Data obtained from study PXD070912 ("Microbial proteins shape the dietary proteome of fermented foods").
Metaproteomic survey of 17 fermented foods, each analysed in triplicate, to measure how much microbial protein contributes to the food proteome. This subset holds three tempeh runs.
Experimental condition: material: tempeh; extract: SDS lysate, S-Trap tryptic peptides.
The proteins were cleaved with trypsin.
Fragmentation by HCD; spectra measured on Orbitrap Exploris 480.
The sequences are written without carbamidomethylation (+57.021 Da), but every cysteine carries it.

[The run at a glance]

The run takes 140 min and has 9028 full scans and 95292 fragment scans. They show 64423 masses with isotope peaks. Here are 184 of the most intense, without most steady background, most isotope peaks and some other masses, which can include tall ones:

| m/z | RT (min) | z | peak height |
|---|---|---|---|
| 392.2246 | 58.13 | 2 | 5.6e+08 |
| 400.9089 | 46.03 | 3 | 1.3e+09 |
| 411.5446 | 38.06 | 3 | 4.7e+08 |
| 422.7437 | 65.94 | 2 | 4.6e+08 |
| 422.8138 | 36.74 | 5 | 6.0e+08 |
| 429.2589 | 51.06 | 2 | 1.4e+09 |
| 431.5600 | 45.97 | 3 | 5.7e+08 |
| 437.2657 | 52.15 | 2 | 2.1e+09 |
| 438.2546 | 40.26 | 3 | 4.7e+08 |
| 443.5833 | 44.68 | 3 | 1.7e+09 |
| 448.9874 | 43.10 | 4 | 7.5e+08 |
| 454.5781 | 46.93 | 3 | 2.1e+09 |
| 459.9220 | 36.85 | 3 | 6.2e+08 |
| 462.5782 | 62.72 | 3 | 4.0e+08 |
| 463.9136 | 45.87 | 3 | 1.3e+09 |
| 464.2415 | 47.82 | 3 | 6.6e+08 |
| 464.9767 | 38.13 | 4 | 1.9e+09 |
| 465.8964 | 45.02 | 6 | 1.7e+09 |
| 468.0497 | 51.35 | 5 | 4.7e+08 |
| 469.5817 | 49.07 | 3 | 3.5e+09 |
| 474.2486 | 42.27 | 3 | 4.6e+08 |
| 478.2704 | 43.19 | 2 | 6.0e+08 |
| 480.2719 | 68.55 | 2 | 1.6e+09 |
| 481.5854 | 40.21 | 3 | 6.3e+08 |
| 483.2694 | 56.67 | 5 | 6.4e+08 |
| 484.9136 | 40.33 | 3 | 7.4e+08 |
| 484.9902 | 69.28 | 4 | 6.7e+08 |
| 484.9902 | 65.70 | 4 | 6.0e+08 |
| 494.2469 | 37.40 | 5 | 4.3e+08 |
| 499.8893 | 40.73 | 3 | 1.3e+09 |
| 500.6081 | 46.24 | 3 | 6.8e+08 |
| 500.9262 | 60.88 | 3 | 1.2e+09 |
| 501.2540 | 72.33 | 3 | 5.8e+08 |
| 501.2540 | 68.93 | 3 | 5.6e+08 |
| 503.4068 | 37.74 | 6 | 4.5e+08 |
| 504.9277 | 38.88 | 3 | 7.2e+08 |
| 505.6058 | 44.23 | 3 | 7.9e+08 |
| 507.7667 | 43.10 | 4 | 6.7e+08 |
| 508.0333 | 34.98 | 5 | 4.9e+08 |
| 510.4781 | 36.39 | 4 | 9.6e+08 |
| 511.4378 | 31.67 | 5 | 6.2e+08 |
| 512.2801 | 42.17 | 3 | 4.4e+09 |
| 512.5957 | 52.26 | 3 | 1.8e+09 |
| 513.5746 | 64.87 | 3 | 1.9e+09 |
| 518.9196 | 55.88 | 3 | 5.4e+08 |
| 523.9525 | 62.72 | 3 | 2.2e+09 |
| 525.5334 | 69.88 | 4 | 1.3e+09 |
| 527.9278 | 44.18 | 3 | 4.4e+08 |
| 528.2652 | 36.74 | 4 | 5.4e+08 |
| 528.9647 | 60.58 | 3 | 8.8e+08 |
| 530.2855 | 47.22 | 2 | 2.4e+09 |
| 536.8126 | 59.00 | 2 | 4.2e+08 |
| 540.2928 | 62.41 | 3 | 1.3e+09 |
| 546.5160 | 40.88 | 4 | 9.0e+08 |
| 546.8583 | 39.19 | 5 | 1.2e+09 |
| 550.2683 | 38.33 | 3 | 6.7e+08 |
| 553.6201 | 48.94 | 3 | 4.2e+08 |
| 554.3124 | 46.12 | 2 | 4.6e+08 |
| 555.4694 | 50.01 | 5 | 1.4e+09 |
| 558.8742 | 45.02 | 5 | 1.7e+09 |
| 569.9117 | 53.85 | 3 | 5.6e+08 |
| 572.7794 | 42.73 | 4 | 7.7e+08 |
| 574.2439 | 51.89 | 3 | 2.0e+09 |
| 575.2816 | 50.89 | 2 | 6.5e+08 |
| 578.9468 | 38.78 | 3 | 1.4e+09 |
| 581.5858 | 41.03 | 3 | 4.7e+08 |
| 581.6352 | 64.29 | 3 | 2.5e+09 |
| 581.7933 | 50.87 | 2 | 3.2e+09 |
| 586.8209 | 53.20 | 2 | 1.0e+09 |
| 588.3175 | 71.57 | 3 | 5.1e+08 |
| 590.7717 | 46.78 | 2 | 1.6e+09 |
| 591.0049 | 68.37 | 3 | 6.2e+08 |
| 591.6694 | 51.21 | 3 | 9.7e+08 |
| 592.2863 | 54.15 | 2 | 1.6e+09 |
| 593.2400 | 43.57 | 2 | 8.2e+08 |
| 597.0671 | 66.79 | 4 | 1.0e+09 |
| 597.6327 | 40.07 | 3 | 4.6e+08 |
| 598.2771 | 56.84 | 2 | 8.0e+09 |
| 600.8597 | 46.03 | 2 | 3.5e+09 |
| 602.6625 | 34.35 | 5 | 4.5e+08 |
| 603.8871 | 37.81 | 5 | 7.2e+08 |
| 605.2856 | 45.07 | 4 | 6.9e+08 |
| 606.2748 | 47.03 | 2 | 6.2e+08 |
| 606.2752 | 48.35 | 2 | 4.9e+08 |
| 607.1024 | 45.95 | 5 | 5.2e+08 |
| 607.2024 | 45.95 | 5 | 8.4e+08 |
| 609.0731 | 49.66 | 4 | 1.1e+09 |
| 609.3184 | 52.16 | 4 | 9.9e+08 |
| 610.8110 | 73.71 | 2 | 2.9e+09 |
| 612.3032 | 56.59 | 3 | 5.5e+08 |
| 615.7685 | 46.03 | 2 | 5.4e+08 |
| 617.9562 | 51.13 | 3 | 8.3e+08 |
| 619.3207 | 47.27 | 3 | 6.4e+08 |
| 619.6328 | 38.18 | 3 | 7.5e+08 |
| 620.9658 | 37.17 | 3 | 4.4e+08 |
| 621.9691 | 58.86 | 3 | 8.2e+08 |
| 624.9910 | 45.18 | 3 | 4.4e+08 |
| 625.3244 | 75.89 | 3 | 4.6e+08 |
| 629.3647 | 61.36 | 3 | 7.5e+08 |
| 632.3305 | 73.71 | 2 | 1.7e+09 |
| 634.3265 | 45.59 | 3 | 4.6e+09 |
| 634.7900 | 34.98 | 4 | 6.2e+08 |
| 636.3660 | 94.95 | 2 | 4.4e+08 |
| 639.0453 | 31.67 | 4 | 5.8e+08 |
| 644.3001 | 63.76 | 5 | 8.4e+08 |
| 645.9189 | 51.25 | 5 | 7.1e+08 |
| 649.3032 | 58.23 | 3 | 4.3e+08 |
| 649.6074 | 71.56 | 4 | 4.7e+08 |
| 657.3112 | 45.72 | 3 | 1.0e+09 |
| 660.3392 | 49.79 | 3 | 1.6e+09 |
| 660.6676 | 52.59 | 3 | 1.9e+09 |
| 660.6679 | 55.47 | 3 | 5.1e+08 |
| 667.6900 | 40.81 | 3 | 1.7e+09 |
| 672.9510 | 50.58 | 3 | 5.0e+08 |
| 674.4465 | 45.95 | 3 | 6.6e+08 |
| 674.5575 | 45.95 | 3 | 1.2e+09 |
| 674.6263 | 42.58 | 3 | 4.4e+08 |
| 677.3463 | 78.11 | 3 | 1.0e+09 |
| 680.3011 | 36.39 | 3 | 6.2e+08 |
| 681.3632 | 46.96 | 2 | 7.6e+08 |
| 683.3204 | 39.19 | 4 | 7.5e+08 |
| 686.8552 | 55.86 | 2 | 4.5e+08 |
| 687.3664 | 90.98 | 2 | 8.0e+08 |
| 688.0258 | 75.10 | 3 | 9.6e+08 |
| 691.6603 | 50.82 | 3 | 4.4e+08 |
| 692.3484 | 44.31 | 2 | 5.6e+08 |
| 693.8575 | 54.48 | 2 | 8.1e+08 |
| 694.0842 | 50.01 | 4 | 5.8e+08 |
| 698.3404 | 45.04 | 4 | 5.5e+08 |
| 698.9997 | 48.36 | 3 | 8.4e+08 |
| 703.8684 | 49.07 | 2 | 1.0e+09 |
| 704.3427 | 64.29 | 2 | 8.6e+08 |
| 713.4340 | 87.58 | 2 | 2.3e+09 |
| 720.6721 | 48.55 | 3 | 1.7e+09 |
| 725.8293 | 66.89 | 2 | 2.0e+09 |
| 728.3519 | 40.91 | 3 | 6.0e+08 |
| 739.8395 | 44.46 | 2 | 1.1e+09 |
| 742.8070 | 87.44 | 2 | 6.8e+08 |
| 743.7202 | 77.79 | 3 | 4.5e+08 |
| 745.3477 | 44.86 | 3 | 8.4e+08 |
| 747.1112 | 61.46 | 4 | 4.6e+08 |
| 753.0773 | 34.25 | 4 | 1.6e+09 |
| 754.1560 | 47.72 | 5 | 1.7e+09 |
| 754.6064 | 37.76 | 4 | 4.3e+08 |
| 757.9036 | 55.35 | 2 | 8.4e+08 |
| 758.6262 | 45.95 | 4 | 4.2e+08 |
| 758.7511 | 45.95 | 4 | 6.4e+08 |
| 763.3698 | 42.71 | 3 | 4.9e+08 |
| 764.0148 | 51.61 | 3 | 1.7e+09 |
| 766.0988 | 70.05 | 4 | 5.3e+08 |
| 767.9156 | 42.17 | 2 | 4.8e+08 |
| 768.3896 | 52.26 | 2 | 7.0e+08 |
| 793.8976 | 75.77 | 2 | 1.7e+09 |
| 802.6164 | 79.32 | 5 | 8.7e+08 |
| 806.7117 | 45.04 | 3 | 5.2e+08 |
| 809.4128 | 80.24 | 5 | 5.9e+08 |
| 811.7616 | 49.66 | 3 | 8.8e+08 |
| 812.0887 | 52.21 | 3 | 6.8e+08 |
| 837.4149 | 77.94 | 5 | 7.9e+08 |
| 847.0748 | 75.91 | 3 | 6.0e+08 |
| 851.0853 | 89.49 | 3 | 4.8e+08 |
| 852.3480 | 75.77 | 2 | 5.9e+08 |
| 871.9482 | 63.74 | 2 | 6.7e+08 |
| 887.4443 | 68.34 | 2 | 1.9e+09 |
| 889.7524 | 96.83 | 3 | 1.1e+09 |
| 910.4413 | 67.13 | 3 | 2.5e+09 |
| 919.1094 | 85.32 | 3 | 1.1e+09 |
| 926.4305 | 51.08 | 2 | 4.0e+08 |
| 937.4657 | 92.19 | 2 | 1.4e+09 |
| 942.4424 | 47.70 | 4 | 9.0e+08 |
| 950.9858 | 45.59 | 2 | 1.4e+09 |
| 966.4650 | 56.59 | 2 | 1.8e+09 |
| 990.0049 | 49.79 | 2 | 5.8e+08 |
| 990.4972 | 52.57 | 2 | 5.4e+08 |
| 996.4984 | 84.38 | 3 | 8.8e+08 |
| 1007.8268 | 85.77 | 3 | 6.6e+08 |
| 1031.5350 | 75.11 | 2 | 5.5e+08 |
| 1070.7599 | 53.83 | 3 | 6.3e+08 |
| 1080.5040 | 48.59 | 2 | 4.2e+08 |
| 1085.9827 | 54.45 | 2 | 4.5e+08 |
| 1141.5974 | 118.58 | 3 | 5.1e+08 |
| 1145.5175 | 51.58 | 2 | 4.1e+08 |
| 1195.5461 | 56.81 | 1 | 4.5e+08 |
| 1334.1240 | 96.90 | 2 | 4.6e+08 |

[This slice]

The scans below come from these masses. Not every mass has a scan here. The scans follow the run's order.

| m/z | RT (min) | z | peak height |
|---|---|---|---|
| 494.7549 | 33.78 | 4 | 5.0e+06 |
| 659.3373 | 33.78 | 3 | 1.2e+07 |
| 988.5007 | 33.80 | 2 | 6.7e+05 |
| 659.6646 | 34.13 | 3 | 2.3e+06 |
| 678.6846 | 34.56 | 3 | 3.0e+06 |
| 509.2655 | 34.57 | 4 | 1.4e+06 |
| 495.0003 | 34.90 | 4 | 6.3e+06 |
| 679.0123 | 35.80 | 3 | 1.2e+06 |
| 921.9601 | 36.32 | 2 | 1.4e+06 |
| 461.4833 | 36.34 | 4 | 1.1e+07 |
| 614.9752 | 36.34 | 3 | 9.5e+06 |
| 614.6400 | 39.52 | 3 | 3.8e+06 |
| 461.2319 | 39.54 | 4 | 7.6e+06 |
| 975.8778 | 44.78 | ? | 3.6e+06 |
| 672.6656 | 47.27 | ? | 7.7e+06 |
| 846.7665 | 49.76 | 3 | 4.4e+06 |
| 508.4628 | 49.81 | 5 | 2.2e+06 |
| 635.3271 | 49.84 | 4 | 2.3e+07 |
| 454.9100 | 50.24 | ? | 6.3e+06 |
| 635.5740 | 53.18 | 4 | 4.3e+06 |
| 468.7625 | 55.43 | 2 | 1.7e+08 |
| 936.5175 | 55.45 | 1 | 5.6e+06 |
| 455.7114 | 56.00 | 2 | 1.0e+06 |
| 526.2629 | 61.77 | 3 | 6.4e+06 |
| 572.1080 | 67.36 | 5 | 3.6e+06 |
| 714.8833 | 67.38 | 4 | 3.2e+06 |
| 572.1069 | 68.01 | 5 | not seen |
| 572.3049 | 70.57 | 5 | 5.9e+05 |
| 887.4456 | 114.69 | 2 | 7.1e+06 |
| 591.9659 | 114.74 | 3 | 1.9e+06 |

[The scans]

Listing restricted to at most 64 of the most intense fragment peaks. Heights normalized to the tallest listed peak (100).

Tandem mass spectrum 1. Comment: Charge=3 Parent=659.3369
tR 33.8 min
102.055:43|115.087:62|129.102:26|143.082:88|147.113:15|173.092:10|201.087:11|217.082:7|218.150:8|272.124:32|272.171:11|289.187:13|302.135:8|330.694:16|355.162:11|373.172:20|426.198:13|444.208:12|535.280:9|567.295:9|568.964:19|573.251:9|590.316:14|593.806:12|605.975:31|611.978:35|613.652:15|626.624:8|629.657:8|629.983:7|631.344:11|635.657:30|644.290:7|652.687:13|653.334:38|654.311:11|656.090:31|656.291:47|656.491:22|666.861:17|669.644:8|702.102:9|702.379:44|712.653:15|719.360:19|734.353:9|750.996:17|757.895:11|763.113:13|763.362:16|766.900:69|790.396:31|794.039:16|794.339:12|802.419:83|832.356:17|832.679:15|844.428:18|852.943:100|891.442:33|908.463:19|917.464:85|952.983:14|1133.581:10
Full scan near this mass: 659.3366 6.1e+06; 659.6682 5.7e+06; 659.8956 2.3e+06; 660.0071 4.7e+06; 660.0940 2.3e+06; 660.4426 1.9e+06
Potential peptides:
  AAETAEAAKNKTAETAEAAK: 99%
Assigned peaks:
147.11  y1
218.15  y2
289.19  y3
590.32  y6
719.36  y7
790.40  y8
891.44  y9
1133.58  y11
567.30  y11++
631.34  y12++
666.86  y13++
702.38  y14++
766.90  y15++
802.42  y16++
852.94  y17++
568.96  y17+++
917.46  y18++
611.98  y18+++
952.98  y19++
635.66  y19+++
143.08  b2
272.12  b3
373.17  b4
444.21  b5
573.25  b6
644.29  b7
593.81  b12++
129.10  y1-H2O
757.90  y15-H2O++
844.43  y17-NH3++
908.46  y18-H2O++
355.16  b4-H2O
426.20  b5-H2O
115.09  a2
653.33  precursor-H2O+++
173.09  int. TA
201.09  int. AE
302.14  int. AET
102.06  E immonium

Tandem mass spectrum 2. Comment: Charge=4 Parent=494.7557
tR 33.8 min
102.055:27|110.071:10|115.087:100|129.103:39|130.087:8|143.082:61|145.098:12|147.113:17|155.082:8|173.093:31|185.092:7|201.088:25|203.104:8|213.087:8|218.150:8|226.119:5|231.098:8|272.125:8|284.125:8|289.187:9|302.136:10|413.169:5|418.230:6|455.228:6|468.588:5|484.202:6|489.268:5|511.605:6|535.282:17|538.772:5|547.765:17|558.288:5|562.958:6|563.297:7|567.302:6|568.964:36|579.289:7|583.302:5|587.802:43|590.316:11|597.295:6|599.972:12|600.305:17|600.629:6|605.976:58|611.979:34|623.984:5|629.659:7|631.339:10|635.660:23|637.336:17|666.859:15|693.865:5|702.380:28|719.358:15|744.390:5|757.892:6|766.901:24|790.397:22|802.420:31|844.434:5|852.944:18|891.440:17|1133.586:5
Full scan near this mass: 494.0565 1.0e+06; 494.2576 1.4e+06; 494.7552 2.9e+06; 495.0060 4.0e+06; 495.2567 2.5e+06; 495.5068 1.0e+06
Same neutral mass as scan 1, in a different charge state and at about the same time. The peaks in common include that scan's y13++, y14++, y15++, y16++, y17++, y17+++, y18+++ and y19+++.
Potential peptides:
  AAETAEAAKNKTAETAEAAK: 99%
Assigned peaks:
147.11  y1
218.15  y2
289.19  y3
145.10  y3++
418.23  y4
489.27  y5
590.32  y6
719.36  y7
790.40  y8
891.44  y9
1133.59  y11
631.34  y12++
666.86  y13++
702.38  y14++
468.59  y14+++
766.90  y15++
511.61  y15+++
802.42  y16++
535.28  y16+++
852.94  y17++
568.96  y17+++
611.98  y18+++
635.66  y19+++
143.08  b2
272.13  b3
129.10  y1-H2O
130.09  y1-NH3
558.29  y11-H2O++
693.87  y14-NH3++
757.89  y15-H2O++
844.43  y17-NH3++
115.09  a2
155.08  int. TA-H2O
173.09  int. TA
201.09  int. AE
203.10  int. ET-CO
213.09  int. ET-H2O
231.10  int. ET
284.13  int. AET-H2O
302.14  int. AET
102.06  E immonium

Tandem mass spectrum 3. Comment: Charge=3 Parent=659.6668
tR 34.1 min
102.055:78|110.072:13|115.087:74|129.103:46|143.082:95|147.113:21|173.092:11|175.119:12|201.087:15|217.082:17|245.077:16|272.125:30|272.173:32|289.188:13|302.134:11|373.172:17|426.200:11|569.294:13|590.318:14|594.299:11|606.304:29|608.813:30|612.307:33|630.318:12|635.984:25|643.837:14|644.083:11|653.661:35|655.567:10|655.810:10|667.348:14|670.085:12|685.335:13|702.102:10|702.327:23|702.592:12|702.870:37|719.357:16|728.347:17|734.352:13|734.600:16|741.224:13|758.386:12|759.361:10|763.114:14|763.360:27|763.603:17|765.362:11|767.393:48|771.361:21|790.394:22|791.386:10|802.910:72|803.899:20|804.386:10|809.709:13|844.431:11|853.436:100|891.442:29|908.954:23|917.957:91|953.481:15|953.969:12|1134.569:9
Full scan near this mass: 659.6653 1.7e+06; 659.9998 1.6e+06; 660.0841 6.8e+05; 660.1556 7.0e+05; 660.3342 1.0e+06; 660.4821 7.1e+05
Against scan 2, this peptide measures about 0.98 Da heavier. The peaks in common include that scan's b2, b3, y1, y3, y6, y7, y8 and y9. Moved by the same mass, divided by the ion's charge: that scan's y11 to 1134.57, y13++ to 667.35, y14++ to 702.87, y15++ to 767.39, y16++ to 802.91.
Potential peptides:
  AAETAEAAKN(deam)KTAETAEAAK: 98%
Assigned peaks:
147.11  y1
289.19  y3
590.32  y6
719.36  y7
790.39  y8
891.44  y9
1134.57  y11
667.35  y13++
702.87  y14++
767.39  y15++
802.91  y16++
853.44  y17++
569.29  y17+++
917.96  y18++
612.31  y18+++
953.48  y19++
635.98  y19+++
143.08  b2
272.13  b3
373.17  b4
594.30  b12++
129.10  y1-H2O
702.33  y7-NH3
758.39  y15-H2O++
844.43  y17-H2O++
908.95  y18-H2O++
426.20  b5-H2O
685.34  b14-H2O++
115.09  a2
653.66  precursor-H2O+++
173.09  int. TA
201.09  int. AE
302.13  int. AET
102.06  E immonium

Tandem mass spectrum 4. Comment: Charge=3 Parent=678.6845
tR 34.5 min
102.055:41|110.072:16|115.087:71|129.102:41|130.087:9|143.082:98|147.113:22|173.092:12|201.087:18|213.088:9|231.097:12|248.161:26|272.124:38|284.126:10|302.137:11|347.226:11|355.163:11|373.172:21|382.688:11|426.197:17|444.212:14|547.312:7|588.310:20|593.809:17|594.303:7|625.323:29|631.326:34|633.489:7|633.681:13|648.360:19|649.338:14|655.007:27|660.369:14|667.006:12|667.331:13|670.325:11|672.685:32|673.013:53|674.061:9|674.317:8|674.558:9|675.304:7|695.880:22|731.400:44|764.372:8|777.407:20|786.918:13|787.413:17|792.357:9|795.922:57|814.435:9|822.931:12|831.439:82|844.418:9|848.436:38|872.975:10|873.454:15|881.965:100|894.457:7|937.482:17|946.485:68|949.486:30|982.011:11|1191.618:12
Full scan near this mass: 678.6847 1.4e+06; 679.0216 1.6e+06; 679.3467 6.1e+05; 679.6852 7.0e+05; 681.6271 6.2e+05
Potential peptides:
  AAETAEAAKNKTAETAEVTK: 99%
Assigned peaks:
147.11  y1
248.16  y2
347.23  y3
547.31  y5
648.36  y6
777.41  y7
848.44  y8
949.49  y9
1191.62  y11
660.37  y12++
695.88  y13++
731.40  y14++
795.92  y15++
831.44  y16++
881.97  y17++
588.31  y17+++
946.49  y18++
982.01  y19++
655.01  y19+++
143.08  b2
272.12  b3
373.17  b4
444.21  b5
593.81  b12++
844.42  b17++
129.10  y1-H2O
130.09  y1-NH3
631.33  y6-NH3
786.92  y15-H2O++
787.41  y15-NH3++
822.93  y16-NH3++
873.45  y17-NH3++
937.48  y18-H2O++
355.16  b4-H2O
426.20  b5-H2O
115.09  a2
672.69  precursor-H2O+++
673.01  precursor-NH3+++
173.09  int. TA
201.09  int. AE
213.09  int. ET-H2O
231.10  int. ET
284.13  int. AET-H2O
302.14  int. AET
102.06  E immonium

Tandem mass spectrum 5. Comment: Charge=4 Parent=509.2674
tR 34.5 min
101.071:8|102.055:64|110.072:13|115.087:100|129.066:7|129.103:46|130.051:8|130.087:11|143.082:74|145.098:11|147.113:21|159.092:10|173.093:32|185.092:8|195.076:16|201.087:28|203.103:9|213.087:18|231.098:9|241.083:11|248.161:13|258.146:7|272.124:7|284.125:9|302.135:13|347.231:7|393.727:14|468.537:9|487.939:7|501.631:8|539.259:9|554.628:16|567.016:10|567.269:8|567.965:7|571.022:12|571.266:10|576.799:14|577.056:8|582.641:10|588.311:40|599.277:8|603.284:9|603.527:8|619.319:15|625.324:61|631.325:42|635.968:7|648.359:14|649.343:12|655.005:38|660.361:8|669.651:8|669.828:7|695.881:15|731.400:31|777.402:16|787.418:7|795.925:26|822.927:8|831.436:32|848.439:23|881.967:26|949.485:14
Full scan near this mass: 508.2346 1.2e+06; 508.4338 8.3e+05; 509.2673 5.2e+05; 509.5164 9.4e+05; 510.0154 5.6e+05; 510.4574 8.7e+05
Same neutral mass as scan 4, at another charge and at about the same time. Recurring here: scan 4's y12++, y13++, y14++, y15++, y16++, y17++, y17+++ and y19+++.
Potential peptides:
  AAETAEAAKNKTAETAEVTK: 99%
Assigned peaks:
147.11  y1
248.16  y2
347.23  y3
648.36  y6
777.40  y7
848.44  y8
949.49  y9
660.36  y12++
695.88  y13++
731.40  y14++
487.94  y14+++
795.93  y15++
831.44  y16++
554.63  y16+++
881.97  y17++
588.31  y17+++
631.33  y18+++
655.01  y19+++
143.08  b2
272.12  b3
129.10  y1-H2O
130.09  y1-NH3
787.42  y15-NH3++
822.93  y16-NH3++
115.09  a2
145.10  int. TA-CO
173.09  int. TA
201.09  int. AE
203.10  int. ET-CO
213.09  int. ET-H2O
231.10  int. ET
284.13  int. AET-H2O
302.14  int. AET
102.06  E immonium

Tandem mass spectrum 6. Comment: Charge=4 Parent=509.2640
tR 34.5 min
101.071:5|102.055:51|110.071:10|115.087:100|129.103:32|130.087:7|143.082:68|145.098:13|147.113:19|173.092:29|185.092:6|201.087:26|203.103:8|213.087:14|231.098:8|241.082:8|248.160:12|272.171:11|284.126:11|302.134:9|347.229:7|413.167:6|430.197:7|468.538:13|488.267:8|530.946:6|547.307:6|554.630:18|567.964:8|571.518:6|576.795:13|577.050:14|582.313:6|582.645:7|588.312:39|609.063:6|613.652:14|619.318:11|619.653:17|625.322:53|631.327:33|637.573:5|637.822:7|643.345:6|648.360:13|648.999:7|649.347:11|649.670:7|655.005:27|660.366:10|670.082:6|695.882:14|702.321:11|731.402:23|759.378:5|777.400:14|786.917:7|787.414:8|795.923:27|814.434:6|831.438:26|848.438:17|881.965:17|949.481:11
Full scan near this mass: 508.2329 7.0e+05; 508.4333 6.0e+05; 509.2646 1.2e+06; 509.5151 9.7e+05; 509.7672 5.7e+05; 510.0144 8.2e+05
The same neutral mass as scan 4, in a different charge state and at about the same time. The peaks in common include that scan's y12++, y13++, y14++, y15++, y16++, y17++, y17+++ and y19+++.
Potential peptides:
  AAETAEAAKNKTAETAEVTK: 99%
Assigned peaks:
147.11  y1
248.16  y2
347.23  y3
547.31  y5
648.36  y6
777.40  y7
848.44  y8
949.48  y9
660.37  y12++
695.88  y13++
731.40  y14++
795.92  y15++
530.95  y15+++
831.44  y16++
554.63  y16+++
881.97  y17++
588.31  y17+++
631.33  y18+++
655.01  y19+++
143.08  b2
129.10  y1-H2O
130.09  y1-NH3
786.92  y15-H2O++
787.41  y15-NH3++
115.09  a2
145.10  int. TA-CO
173.09  int. TA
201.09  int. AE
203.10  int. ET-CO
213.09  int. ET-H2O
231.10  int. ET
284.13  int. AET-H2O
302.13  int. AET
102.06  E immonium

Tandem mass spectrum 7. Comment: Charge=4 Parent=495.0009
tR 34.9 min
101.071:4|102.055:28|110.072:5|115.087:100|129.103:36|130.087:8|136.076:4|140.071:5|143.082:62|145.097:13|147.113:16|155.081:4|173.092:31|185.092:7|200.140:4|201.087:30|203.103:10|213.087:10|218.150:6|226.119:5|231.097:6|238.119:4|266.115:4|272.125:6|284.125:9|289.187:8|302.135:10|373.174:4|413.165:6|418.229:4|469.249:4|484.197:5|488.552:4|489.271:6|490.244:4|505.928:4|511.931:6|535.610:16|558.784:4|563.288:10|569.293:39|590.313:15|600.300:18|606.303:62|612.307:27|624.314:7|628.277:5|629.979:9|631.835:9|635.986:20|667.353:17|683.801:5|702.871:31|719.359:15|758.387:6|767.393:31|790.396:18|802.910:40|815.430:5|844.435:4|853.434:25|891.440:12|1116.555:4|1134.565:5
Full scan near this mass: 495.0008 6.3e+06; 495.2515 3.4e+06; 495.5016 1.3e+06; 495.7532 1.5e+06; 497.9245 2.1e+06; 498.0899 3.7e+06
The same neutral mass as scan 3, at another charge. The peaks in common include that scan's y13++, y14++, y15++, y16++, y17++, y17+++, y18+++ and y19+++.
Potential peptides:
  AAETAEAAKN(deam)KTAETAEAAK: 98%
Assigned peaks:
147.11  y1
218.15  y2
289.19  y3
145.10  y3++
418.23  y4
489.27  y5
590.31  y6
719.36  y7
790.40  y8
891.44  y9
1134.57  y11
631.84  y12++
667.35  y13++
702.87  y14++
767.39  y15++
511.93  y15+++
802.91  y16++
535.61  y16+++
853.43  y17++
569.29  y17+++
612.31  y18+++
635.99  y19+++
143.08  b2
272.13  b3
373.17  b4
129.10  y1-H2O
130.09  y1-NH3
200.14  y2-H2O
1116.56  y11-H2O
558.78  y11-H2O++
758.39  y15-H2O++
844.44  y17-H2O++
115.09  a2
155.08  int. TA-H2O
173.09  int. TA
201.09  int. AE
203.10  int. ET-CO
213.09  int. ET-H2O
231.10  int. ET
284.13  int. AET-H2O
302.14  int. AET
102.06  E immonium

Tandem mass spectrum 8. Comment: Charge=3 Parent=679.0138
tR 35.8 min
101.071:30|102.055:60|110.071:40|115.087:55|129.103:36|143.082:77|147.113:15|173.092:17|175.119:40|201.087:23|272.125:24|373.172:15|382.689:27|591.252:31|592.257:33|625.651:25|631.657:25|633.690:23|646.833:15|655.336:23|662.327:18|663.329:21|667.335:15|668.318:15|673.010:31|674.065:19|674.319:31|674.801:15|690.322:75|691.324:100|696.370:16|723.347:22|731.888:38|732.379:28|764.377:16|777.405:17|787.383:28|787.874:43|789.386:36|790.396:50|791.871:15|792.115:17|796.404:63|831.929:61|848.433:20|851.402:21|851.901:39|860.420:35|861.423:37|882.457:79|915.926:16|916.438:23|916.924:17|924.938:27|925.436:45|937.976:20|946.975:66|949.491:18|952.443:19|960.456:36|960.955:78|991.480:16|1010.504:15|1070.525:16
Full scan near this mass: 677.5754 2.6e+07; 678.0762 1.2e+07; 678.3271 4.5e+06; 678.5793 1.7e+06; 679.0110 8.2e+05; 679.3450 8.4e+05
Compared with scan 5, this peptide measures about 0.98 Da heavier. Recurring here: that scan's b2, b3, y1, y7, y8 and y9. Shifted by that mass, divided by the ion's charge: scan 5's y13++ to 696.37, y14++ to 731.89, y15++ to 796.40, y16++ to 831.93, y17++ to 882.46.
Potential peptides:
  AAETAEAAKN(deam)KTAETAEVTK: 90%
Assigned peaks:
147.11  y1
777.41  y7
848.43  y8
949.49  y9
696.37  y13++
731.89  y14++
796.40  y15++
831.93  y16++
882.46  y17++
946.98  y18++
631.66  y18+++
655.34  y19+++
143.08  b2
272.13  b3
373.17  b4
129.10  y1-H2O
937.98  y18-H2O++
115.09  a2
673.01  precursor-H2O+++
102.06  E immonium

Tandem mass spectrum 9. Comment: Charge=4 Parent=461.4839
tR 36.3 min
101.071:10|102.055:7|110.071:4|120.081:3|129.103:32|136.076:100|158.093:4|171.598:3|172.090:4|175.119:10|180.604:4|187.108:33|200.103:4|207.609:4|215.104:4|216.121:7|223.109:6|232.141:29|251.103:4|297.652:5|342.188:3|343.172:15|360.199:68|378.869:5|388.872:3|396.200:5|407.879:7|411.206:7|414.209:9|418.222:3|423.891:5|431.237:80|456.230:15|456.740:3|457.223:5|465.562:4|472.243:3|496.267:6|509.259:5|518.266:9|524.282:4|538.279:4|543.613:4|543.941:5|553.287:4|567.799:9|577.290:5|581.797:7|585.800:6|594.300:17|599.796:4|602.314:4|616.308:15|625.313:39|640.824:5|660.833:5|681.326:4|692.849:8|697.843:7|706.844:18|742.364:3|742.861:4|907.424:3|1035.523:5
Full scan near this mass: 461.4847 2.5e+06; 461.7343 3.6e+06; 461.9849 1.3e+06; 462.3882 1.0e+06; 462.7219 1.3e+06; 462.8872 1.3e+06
Potential peptides:
  DVKERAKDYGSYAQGR: 99%
Assigned peaks:
175.12  y1
232.14  y2
360.20  y3
180.60  y3++
431.24  y4
216.12  y4++
594.30  y5
297.65  y5++
681.33  y6
543.61  y14+++
215.10  b2
472.24  b4
553.29  b9++
581.80  b10++
625.31  b11++
706.84  b12++
742.36  b13++
158.09  y1-NH3
342.19  y3-H2O
343.17  y3-NH3
172.09  y3-NH3++
414.21  y4-NH3
207.61  y4-NH3++
616.31  b11-H2O++
697.84  b12-H2O++
187.11  a2
457.22  precursor-NH3++++
200.10  int. AQ
223.11  int. SY-CO
251.10  int. SY
101.07  Q immonium
102.06  E immonium
136.08  Y immonium
742.86  b13++ 13C

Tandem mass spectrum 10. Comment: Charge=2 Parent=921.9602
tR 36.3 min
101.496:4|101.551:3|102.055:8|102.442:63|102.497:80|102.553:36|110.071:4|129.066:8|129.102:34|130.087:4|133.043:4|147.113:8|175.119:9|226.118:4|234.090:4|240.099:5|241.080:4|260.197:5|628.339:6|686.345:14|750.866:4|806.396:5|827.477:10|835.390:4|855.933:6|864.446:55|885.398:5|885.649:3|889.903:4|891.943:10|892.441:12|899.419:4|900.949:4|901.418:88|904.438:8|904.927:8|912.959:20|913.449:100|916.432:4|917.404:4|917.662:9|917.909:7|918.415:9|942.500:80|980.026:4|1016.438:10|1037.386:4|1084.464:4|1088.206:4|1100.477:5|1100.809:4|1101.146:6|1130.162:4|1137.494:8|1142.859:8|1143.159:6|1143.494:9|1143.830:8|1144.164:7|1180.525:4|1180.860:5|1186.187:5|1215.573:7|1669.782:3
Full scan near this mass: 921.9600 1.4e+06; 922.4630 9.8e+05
Potential peptides:
  DVKERAKDYGSYAQGR: 99%
Assigned peaks:
175.12  y1
901.42  y8
1016.44  y9
1215.57  y11
686.35  y12++
750.87  y13++
864.45  y15++
628.34  b5
827.48  b7
942.50  b8
806.40  b14++
855.93  y15-NH3++
912.96  precursor-H2O++
913.45  precursor-NH3++
102.06  E immonium

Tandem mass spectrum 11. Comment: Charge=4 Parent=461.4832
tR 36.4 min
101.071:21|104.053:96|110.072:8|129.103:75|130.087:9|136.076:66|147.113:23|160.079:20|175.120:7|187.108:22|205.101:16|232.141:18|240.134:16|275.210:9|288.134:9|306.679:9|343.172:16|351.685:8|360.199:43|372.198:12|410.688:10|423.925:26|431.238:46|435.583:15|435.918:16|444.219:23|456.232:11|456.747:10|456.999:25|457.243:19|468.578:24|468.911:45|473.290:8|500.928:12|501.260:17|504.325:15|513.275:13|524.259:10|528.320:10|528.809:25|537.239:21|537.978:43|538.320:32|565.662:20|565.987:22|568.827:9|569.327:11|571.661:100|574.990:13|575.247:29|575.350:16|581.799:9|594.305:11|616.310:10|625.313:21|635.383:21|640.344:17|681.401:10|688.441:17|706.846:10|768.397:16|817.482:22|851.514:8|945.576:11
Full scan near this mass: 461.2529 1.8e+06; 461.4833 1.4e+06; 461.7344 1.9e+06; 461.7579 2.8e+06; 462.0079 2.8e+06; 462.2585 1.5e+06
Same precursor as scan 9 and at about the same time. The peaks in common include that scan's b10++, b11++, b12++, y1, y2, y3, y4 and y5.
Potential peptides:
  DVKERAKDYGSYAQGR: 90%
Assigned peaks:
175.12  y1
232.14  y2
360.20  y3
431.24  y4
594.31  y5
581.80  b10++
625.31  b11++
706.85  b12++
343.17  y3-NH3
616.31  b11-H2O++
187.11  a2
101.07  Q immonium
136.08  Y immonium
Likely also present: MTARDPVQKELATQKK/4 at m/z 461.76, with y1 147.11, y2 275.21, y5 575.35, y6 688.44, y7 817.48, y8 945.58

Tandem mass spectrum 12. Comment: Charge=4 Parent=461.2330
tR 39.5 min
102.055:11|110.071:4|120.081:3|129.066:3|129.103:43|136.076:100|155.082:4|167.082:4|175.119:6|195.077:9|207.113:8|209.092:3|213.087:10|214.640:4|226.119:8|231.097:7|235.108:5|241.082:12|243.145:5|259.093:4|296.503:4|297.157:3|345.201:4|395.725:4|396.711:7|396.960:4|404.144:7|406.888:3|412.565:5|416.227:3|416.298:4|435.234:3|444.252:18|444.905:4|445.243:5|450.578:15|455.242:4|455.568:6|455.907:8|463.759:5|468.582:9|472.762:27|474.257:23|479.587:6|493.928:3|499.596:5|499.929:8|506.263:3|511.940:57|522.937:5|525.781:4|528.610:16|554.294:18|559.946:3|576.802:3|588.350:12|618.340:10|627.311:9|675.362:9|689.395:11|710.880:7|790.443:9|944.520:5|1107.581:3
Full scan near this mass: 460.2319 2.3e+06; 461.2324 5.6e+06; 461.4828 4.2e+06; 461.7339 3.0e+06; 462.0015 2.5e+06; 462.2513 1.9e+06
Potential peptides:
  EEYANKYGPTTGDKIR: 99%
Assigned peaks:
175.12  y1
416.30  y3
588.35  y5
689.40  y6
345.20  y6++
790.44  y7
395.73  y7++
444.25  y8++
296.50  y8+++
944.52  y9
472.76  y9++
1107.58  y10
554.29  y10++
618.34  y11++
412.57  y11+++
675.36  y12++
450.58  y12+++
710.88  y13++
474.26  y13+++
528.61  y14+++
396.71  y14++++
259.09  b2
463.76  y9-H2O++
241.08  b2-H2O
404.14  b3-H2O
102.06  a1
231.10  a2
155.08  int. GP
207.11  int. YA-CO
235.11  int. YA
243.15  int. NK
136.08  Y immonium
396.96  y14++++ 13C

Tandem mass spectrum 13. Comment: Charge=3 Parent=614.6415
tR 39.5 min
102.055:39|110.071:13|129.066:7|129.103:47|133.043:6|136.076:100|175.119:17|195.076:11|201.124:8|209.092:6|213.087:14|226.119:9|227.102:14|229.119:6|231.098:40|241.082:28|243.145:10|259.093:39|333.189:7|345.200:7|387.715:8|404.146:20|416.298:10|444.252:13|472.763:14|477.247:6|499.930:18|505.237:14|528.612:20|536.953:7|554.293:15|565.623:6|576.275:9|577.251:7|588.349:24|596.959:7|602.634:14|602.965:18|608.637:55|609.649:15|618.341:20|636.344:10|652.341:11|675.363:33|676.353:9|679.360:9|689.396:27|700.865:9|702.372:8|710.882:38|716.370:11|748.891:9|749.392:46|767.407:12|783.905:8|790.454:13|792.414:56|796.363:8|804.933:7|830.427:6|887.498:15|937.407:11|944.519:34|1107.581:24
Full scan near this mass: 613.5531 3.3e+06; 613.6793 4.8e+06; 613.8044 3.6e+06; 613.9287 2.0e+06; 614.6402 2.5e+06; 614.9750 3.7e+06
The same neutral mass as scan 12, at another charge and at about the same time. Shared peaks include that scan's y9, y9++, y10, y10++, y11++, y12++, y13++ and y14+++.
Potential peptides:
  EEYANKYGPTTGDKIR: 99%
Assigned peaks:
175.12  y1
416.30  y3
588.35  y5
689.40  y6
345.20  y6++
887.50  y8
444.25  y8++
944.52  y9
472.76  y9++
1107.58  y10
554.29  y10++
618.34  y11++
675.36  y12++
710.88  y13++
792.41  y14++
528.61  y14+++
259.09  b2
702.37  y13-NH3++
783.91  y14-NH3++
241.08  b2-H2O
404.15  b3-H2O
937.41  b8-H2O
102.06  a1
231.10  a2
608.64  precursor-H2O+++
243.15  int. NK
477.25  int. YANK
136.08  Y immonium

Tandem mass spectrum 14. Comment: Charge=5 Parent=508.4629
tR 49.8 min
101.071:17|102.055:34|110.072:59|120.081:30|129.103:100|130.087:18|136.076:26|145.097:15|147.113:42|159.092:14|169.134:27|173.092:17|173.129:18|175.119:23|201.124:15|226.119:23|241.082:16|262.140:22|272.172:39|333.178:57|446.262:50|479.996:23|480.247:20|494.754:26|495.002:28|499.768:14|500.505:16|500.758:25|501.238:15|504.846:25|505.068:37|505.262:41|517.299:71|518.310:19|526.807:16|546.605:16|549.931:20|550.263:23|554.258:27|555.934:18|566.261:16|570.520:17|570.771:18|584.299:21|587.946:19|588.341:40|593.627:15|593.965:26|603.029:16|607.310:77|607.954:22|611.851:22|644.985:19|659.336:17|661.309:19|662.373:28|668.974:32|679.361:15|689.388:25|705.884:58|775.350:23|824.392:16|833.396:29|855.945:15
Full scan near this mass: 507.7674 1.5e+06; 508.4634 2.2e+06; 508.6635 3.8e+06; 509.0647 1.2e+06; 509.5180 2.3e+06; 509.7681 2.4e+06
Potential peptides:
  HQEENKGNDKPSTISLATAAIADK: 85%
Assigned peaks:
147.11  y1
262.14  y2
333.18  y3
446.26  y4
517.30  y5
588.34  y6
689.39  y7
833.40  b15++
555.93  b15+++
593.63  b16+++
129.10  y1-H2O
130.09  y1-NH3
824.39  b15-H2O++
101.07  Q immonium
102.06  E immonium
110.07  H immonium
593.97  b16+++ 13C

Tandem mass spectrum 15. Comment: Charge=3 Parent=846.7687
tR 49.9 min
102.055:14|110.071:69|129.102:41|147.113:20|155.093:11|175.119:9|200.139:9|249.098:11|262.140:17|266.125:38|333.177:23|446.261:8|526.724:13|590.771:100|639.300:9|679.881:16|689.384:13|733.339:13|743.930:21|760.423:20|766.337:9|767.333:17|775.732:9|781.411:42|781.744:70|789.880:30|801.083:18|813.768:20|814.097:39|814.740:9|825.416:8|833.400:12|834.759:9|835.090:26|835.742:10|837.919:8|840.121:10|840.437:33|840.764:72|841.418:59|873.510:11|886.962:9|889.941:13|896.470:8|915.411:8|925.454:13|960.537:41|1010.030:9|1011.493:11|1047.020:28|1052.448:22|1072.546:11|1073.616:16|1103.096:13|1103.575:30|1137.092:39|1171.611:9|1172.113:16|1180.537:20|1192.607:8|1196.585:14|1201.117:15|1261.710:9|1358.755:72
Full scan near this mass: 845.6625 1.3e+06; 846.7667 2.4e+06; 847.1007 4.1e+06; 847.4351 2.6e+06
The same neutral mass as scan 14, in a different charge state and at about the same time. Recurring here: that scan's b15++, y1, y2, y3, y4 and y7.
Potential peptides:
  HQEENKGNDKPSTISLATAAIADK: 99%
Assigned peaks:
147.11  y1
262.14  y2
333.18  y3
446.26  y4
689.38  y7
760.42  y8
873.51  y9
960.54  y10
1073.62  y11
1261.71  y13
1358.76  y14
679.88  y14++
743.93  y15++
1137.09  y22++
1201.12  y23++
801.08  y23+++
266.13  b2
1052.45  b9
526.72  b9++
1180.54  b10
590.77  b10++
639.30  b11++
733.34  b13++
789.88  b14++
833.40  b15++
889.94  b16++
925.45  b17++
1011.49  b19++
1047.02  b20++
1196.59  b23++
129.10  y1-H2O
1192.61  y23-NH3++
249.10  b2-NH3
840.76  precursor-H2O+++
102.06  E immonium
110.07  H immonium

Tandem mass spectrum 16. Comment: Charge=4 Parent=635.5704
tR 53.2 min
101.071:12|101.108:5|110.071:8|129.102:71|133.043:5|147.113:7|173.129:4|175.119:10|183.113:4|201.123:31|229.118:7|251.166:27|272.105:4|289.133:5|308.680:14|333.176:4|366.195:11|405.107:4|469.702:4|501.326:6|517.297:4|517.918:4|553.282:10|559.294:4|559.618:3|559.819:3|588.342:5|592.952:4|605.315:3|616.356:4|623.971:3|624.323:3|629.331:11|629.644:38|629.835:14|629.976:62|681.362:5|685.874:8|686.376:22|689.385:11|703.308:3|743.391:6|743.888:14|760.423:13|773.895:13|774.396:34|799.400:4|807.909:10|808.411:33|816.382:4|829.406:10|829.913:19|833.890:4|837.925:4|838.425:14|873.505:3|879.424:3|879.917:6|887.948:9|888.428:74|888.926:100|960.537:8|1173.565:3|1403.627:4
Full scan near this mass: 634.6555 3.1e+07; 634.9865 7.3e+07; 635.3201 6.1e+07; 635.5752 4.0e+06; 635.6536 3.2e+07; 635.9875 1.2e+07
Potential peptides:
  HQEENKGN(deam)DKPSTISLATAAIADK: 35%
  HQEEN(deam)KGNDKPSTISLATAAIADK: 35%
  HQ(deam)EENKGNDKPSTISLATAAIADK: 15%
These differ only in where the modification sits.
Assigned peaks, taking the likeliest candidate:
147.11  y1
333.18  y3
517.30  y5
588.34  y6
689.39  y7
760.42  y8
873.51  y9
960.54  y10
469.70  b8++
833.89  b15++
129.10  y1-H2O
743.39  y8-NH3
101.07  Q immonium
101.11  K immonium
110.07  H immonium

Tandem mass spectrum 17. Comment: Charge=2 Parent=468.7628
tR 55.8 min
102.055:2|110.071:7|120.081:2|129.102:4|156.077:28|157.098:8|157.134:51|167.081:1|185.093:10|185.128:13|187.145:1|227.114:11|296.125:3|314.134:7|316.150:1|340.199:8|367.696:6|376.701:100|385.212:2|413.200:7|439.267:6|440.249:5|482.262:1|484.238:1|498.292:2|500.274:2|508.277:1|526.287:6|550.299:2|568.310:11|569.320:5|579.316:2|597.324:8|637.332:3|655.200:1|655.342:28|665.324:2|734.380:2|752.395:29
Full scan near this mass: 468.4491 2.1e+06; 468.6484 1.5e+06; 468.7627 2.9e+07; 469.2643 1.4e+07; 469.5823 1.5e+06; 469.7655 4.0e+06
Potential peptides:
  AIPSEVLAH: 99%
Assigned peaks:
156.08  y1
227.11  y2
340.20  y3
439.27  y4
568.31  y5
655.34  y6
752.40  y7
376.70  y7++
185.13  b2
597.32  b6
550.30  y5-H2O
637.33  y6-H2O
734.38  y7-H2O
367.70  y7-H2O++
579.32  b6-H2O
157.13  a2
157.10  int. PS-CO
167.08  int. PS-H2O
185.09  int. PS
296.13  int. PSE-H2O
314.13  int. PSE
316.15  int. SEV
413.20  int. PSEV
526.29  int. PSEVL
102.06  E immonium
110.07  H immonium

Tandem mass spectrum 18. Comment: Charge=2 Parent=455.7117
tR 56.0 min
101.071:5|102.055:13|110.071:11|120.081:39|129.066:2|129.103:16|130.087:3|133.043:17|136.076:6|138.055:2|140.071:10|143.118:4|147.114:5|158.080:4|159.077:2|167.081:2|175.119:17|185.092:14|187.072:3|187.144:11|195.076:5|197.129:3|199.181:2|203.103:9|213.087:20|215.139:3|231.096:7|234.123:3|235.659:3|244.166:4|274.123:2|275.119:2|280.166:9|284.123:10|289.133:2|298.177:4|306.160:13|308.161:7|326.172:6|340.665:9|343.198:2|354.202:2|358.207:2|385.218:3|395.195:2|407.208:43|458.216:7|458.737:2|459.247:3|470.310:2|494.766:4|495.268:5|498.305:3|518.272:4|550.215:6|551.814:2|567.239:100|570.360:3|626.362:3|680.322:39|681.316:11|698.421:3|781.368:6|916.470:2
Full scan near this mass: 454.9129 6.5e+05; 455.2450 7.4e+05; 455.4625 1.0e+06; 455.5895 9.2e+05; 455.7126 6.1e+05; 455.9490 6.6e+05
Potential peptides:
  ETICTMR: 99%
Assigned peaks:
175.12  y1
306.16  y2
407.21  y3
567.24  y4
284.12  y4++
680.32  y5
340.67  y5++
781.37  y6
231.10  b2
289.13  y2-NH3
550.22  y4-NH3
275.12  y4-H2O++
213.09  b2-H2O
326.17  b3-H2O
102.06  a1
203.10  a2
187.14  int. TI-CO
197.13  int. TI-H2O
215.14  int. TI
274.12  int. IC
133.04  C(cam) immonium

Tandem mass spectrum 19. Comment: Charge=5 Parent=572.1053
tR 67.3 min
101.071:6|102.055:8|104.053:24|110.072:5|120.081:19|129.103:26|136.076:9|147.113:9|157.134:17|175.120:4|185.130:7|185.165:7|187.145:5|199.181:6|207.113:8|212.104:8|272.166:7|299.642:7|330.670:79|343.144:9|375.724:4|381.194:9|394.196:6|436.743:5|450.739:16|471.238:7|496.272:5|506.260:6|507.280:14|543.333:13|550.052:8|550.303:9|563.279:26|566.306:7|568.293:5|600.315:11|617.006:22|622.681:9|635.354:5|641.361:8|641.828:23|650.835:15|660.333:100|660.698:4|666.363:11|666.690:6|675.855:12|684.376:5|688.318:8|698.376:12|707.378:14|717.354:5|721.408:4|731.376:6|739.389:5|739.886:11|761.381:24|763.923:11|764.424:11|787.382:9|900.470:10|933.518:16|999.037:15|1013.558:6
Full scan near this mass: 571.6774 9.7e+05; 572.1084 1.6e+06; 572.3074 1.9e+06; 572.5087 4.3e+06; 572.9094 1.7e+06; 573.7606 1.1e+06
Potential peptides:
  ALNDHHVLLEGTLLKPNMVTPGSNSAK: 99%
Assigned peaks:
147.11  y1
506.26  y5
563.28  y6
660.33  y7
330.67  y7++
761.38  y8
381.19  y8++
185.13  b2
688.32  b6
787.38  b7
394.20  b7++
900.47  b8
450.74  b8++
1013.56  b9
507.28  b9++
600.32  b11++
650.84  b12++
707.38  b13++
763.92  b14++
933.52  b17++
622.68  b17+++
999.04  b18++
666.36  b18+++
129.10  y1-H2O
641.83  b12-H2O++
698.38  b13-H2O++
157.13  a2
212.10  int. PN
343.14  int. PNM
471.24  int. KPNM
102.06  E immonium
104.05  M immonium
110.07  H immonium
764.42  b14++ 13C

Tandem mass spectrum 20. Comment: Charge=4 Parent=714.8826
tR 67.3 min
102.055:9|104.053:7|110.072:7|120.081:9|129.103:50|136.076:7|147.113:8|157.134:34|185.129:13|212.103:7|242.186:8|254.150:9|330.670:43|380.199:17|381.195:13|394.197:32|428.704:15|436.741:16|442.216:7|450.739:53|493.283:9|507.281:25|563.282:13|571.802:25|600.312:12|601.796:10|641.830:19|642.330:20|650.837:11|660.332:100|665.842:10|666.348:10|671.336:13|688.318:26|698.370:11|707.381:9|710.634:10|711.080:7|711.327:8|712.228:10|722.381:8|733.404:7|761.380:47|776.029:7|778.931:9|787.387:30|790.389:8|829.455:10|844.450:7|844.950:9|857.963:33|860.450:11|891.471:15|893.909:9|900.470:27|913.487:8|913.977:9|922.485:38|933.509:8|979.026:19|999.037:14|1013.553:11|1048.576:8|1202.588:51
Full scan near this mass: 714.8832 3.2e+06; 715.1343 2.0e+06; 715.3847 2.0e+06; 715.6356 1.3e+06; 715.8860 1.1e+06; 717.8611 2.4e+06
The same neutral mass as scan 19, at another charge and at about the same time. Recurring here: scan 19's b17++, b18++, y1, y6, y7, y7++, y8 and y8++.
Potential peptides:
  ALNDHHVLLEGTLLKPNMVTPGSNSAK: 99%
Assigned peaks:
147.11  y1
563.28  y6
660.33  y7
330.67  y7++
761.38  y8
381.20  y8++
860.45  y9
1202.59  y12
601.80  y12++
665.84  y13++
722.38  y14++
778.93  y15++
829.46  y16++
857.96  y17++
922.49  y18++
979.03  y19++
891.47  y25+++
185.13  b2
688.32  b6
787.39  b7
394.20  b7++
900.47  b8
450.74  b8++
1013.55  b9
507.28  b9++
571.80  b10++
600.31  b11++
650.84  b12++
707.38  b13++
933.51  b17++
999.04  b18++
1048.58  b19++
129.10  y1-H2O
913.49  y18-H2O++
913.98  y18-NH3++
641.83  b12-H2O++
698.37  b13-H2O++
157.13  a2
212.10  int. PN
242.19  int. LK
442.22  int. PNMV
102.06  E immonium
104.05  M immonium
110.07  H immonium
642.33  b12-H2O++ 13C
666.35  y13++ 13C

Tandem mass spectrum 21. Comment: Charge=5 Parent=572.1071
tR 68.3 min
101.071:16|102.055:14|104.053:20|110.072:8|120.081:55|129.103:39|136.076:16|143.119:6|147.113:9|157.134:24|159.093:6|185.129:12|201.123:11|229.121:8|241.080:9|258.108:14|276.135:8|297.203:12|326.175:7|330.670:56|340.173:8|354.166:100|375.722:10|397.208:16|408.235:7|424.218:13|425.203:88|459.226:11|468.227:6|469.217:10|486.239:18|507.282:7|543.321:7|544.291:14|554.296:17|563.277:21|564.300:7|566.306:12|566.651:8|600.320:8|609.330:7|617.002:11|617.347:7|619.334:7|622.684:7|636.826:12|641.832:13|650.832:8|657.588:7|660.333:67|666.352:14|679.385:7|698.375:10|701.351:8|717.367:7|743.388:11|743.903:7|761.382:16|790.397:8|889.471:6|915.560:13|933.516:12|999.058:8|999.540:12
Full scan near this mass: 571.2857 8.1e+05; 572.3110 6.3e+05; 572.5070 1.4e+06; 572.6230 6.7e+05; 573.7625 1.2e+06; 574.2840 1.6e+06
The same neutral mass as scan 20, at another charge. Recurring here: that scan's b11++, b12++, b17++, y1, y6, y7, y7++ and y8.
Potential peptides:
  ALNDHHVLLEGTLLKPNMVTPGSNSAK: 90%
Assigned peaks:
147.11  y1
563.28  y6
660.33  y7
330.67  y7++
761.38  y8
185.13  b2
276.14  b5++
507.28  b9++
600.32  b11++
650.83  b12++
933.52  b17++
622.68  b17+++
666.35  b18+++
129.10  y1-H2O
201.12  y2-NH3
641.83  b12-H2O++
698.38  b13-H2O++
157.13  a2
102.06  E immonium
104.05  M immonium
110.07  H immonium

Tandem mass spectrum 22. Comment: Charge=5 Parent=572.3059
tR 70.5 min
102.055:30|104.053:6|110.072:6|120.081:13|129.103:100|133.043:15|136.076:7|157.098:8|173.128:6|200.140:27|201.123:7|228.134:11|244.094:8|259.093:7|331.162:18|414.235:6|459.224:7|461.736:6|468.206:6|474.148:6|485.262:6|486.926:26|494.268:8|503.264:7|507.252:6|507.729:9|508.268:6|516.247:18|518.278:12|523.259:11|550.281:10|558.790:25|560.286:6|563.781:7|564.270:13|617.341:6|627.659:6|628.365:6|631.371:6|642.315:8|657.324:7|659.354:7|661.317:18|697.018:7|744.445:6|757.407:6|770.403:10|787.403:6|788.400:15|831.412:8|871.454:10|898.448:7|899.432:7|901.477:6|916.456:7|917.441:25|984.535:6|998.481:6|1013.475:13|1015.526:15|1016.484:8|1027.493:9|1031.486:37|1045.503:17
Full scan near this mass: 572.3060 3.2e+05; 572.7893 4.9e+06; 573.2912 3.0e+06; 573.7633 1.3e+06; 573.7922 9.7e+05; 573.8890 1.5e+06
Potential peptides:
  ALNDHHVLLEGTLLKPNMVTPGSN(deam)SAK: 40%
Assigned peaks:
564.27  y6
661.32  y7
331.16  y7++
129.10  y1-H2O
200.14  y2-H2O
201.12  y2-NH3
657.32  y13-H2O++
770.40  y15-H2O++
642.32  b12-NH3++
102.06  E immonium
104.05  M immonium
110.07  H immonium

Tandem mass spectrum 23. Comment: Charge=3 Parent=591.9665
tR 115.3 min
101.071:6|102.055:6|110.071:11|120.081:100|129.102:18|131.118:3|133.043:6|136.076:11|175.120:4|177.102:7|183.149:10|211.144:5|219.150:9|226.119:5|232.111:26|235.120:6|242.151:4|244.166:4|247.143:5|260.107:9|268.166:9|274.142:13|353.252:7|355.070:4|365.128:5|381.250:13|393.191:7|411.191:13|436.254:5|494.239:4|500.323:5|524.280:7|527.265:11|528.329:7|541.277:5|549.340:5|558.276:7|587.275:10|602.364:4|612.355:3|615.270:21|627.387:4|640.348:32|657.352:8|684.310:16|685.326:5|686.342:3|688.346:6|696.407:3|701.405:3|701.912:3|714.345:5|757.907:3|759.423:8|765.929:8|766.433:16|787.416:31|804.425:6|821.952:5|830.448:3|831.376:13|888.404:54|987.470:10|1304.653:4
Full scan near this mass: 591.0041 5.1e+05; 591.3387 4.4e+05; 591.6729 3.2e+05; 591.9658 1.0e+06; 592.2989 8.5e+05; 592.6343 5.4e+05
Potential peptides:
  CVPIGLFVGFCIHPTG: 99%
Assigned peaks:
274.14  y3
411.19  y4
524.28  y5
684.31  y6
831.38  y7
888.40  y8
987.47  y9
494.24  y9++
1304.65  y12
757.91  y14++
260.11  b2
527.27  b5
640.35  b6
787.42  b7
393.19  y4-H2O
133.04  a1
232.11  a2
612.36  a6
759.42  a7
183.15  int. PI-CO
211.14  int. PI
219.15  int. FV-CO
235.12  int. HP
247.14  int. FV
268.17  int. PIG
365.13  int. GFC
381.25  int. PIGL
627.39  int. PIGLFV
110.07  H immonium
120.08  F immonium

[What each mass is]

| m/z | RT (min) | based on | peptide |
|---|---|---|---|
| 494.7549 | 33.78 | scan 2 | AAETAEAAKNKTAETAEAAK |
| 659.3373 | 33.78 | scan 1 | AAETAEAAKNKTAETAEAAK |
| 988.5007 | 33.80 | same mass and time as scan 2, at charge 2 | AAETAEAAKNKTAETAEAAK |
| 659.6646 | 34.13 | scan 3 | AAETAEAAKN(deam)KTAETAEAAK |
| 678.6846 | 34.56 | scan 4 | AAETAEAAKNKTAETAEVTK |
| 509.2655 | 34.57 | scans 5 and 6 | AAETAEAAKNKTAETAEVTK |
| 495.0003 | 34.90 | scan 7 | AAETAEAAKN(deam)KTAETAEAAK |
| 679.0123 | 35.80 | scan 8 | AAETAEAAKN(deam)KTAETAEVTK |
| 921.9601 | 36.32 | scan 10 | DVKERAKDYGSYAQGR |
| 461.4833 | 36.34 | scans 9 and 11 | DVKERAKDYGSYAQGR |
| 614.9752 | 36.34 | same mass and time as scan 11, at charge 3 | DVKERAKDYGSYAQGR |
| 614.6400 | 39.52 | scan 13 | EEYANKYGPTTGDKIR |
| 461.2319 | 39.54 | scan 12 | EEYANKYGPTTGDKIR |
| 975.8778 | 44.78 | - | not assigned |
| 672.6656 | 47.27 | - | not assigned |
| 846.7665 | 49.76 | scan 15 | HQEENKGNDKPSTISLATAAIADK |
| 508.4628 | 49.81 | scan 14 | HQEENKGNDKPSTISLATAAIADK |
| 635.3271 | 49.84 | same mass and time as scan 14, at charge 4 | HQEENKGNDKPSTISLATAAIADK |
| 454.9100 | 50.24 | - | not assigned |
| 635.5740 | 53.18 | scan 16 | HQEENKGN(deam)DKPSTISLATAAIADK (site uncertain) |
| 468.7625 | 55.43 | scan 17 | AIPSEVLAH |
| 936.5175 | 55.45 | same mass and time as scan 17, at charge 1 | AIPSEVLAH |
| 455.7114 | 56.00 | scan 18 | ETICTMR |
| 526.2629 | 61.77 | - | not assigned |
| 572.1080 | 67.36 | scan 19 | ALNDHHVLLEGTLLKPNMVTPGSNSAK |
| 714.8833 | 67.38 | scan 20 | ALNDHHVLLEGTLLKPNMVTPGSNSAK |
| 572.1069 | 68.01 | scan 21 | ALNDHHVLLEGTLLKPNMVTPGSNSAK |
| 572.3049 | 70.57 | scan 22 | ALNDHHVLLEGTLLKPNMVTPGSN(deam)SAK (only a guess) |
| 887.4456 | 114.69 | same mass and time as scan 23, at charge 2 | CVPIGLFVGFCIHPTG |
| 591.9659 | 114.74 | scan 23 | CVPIGLFVGFCIHPTG |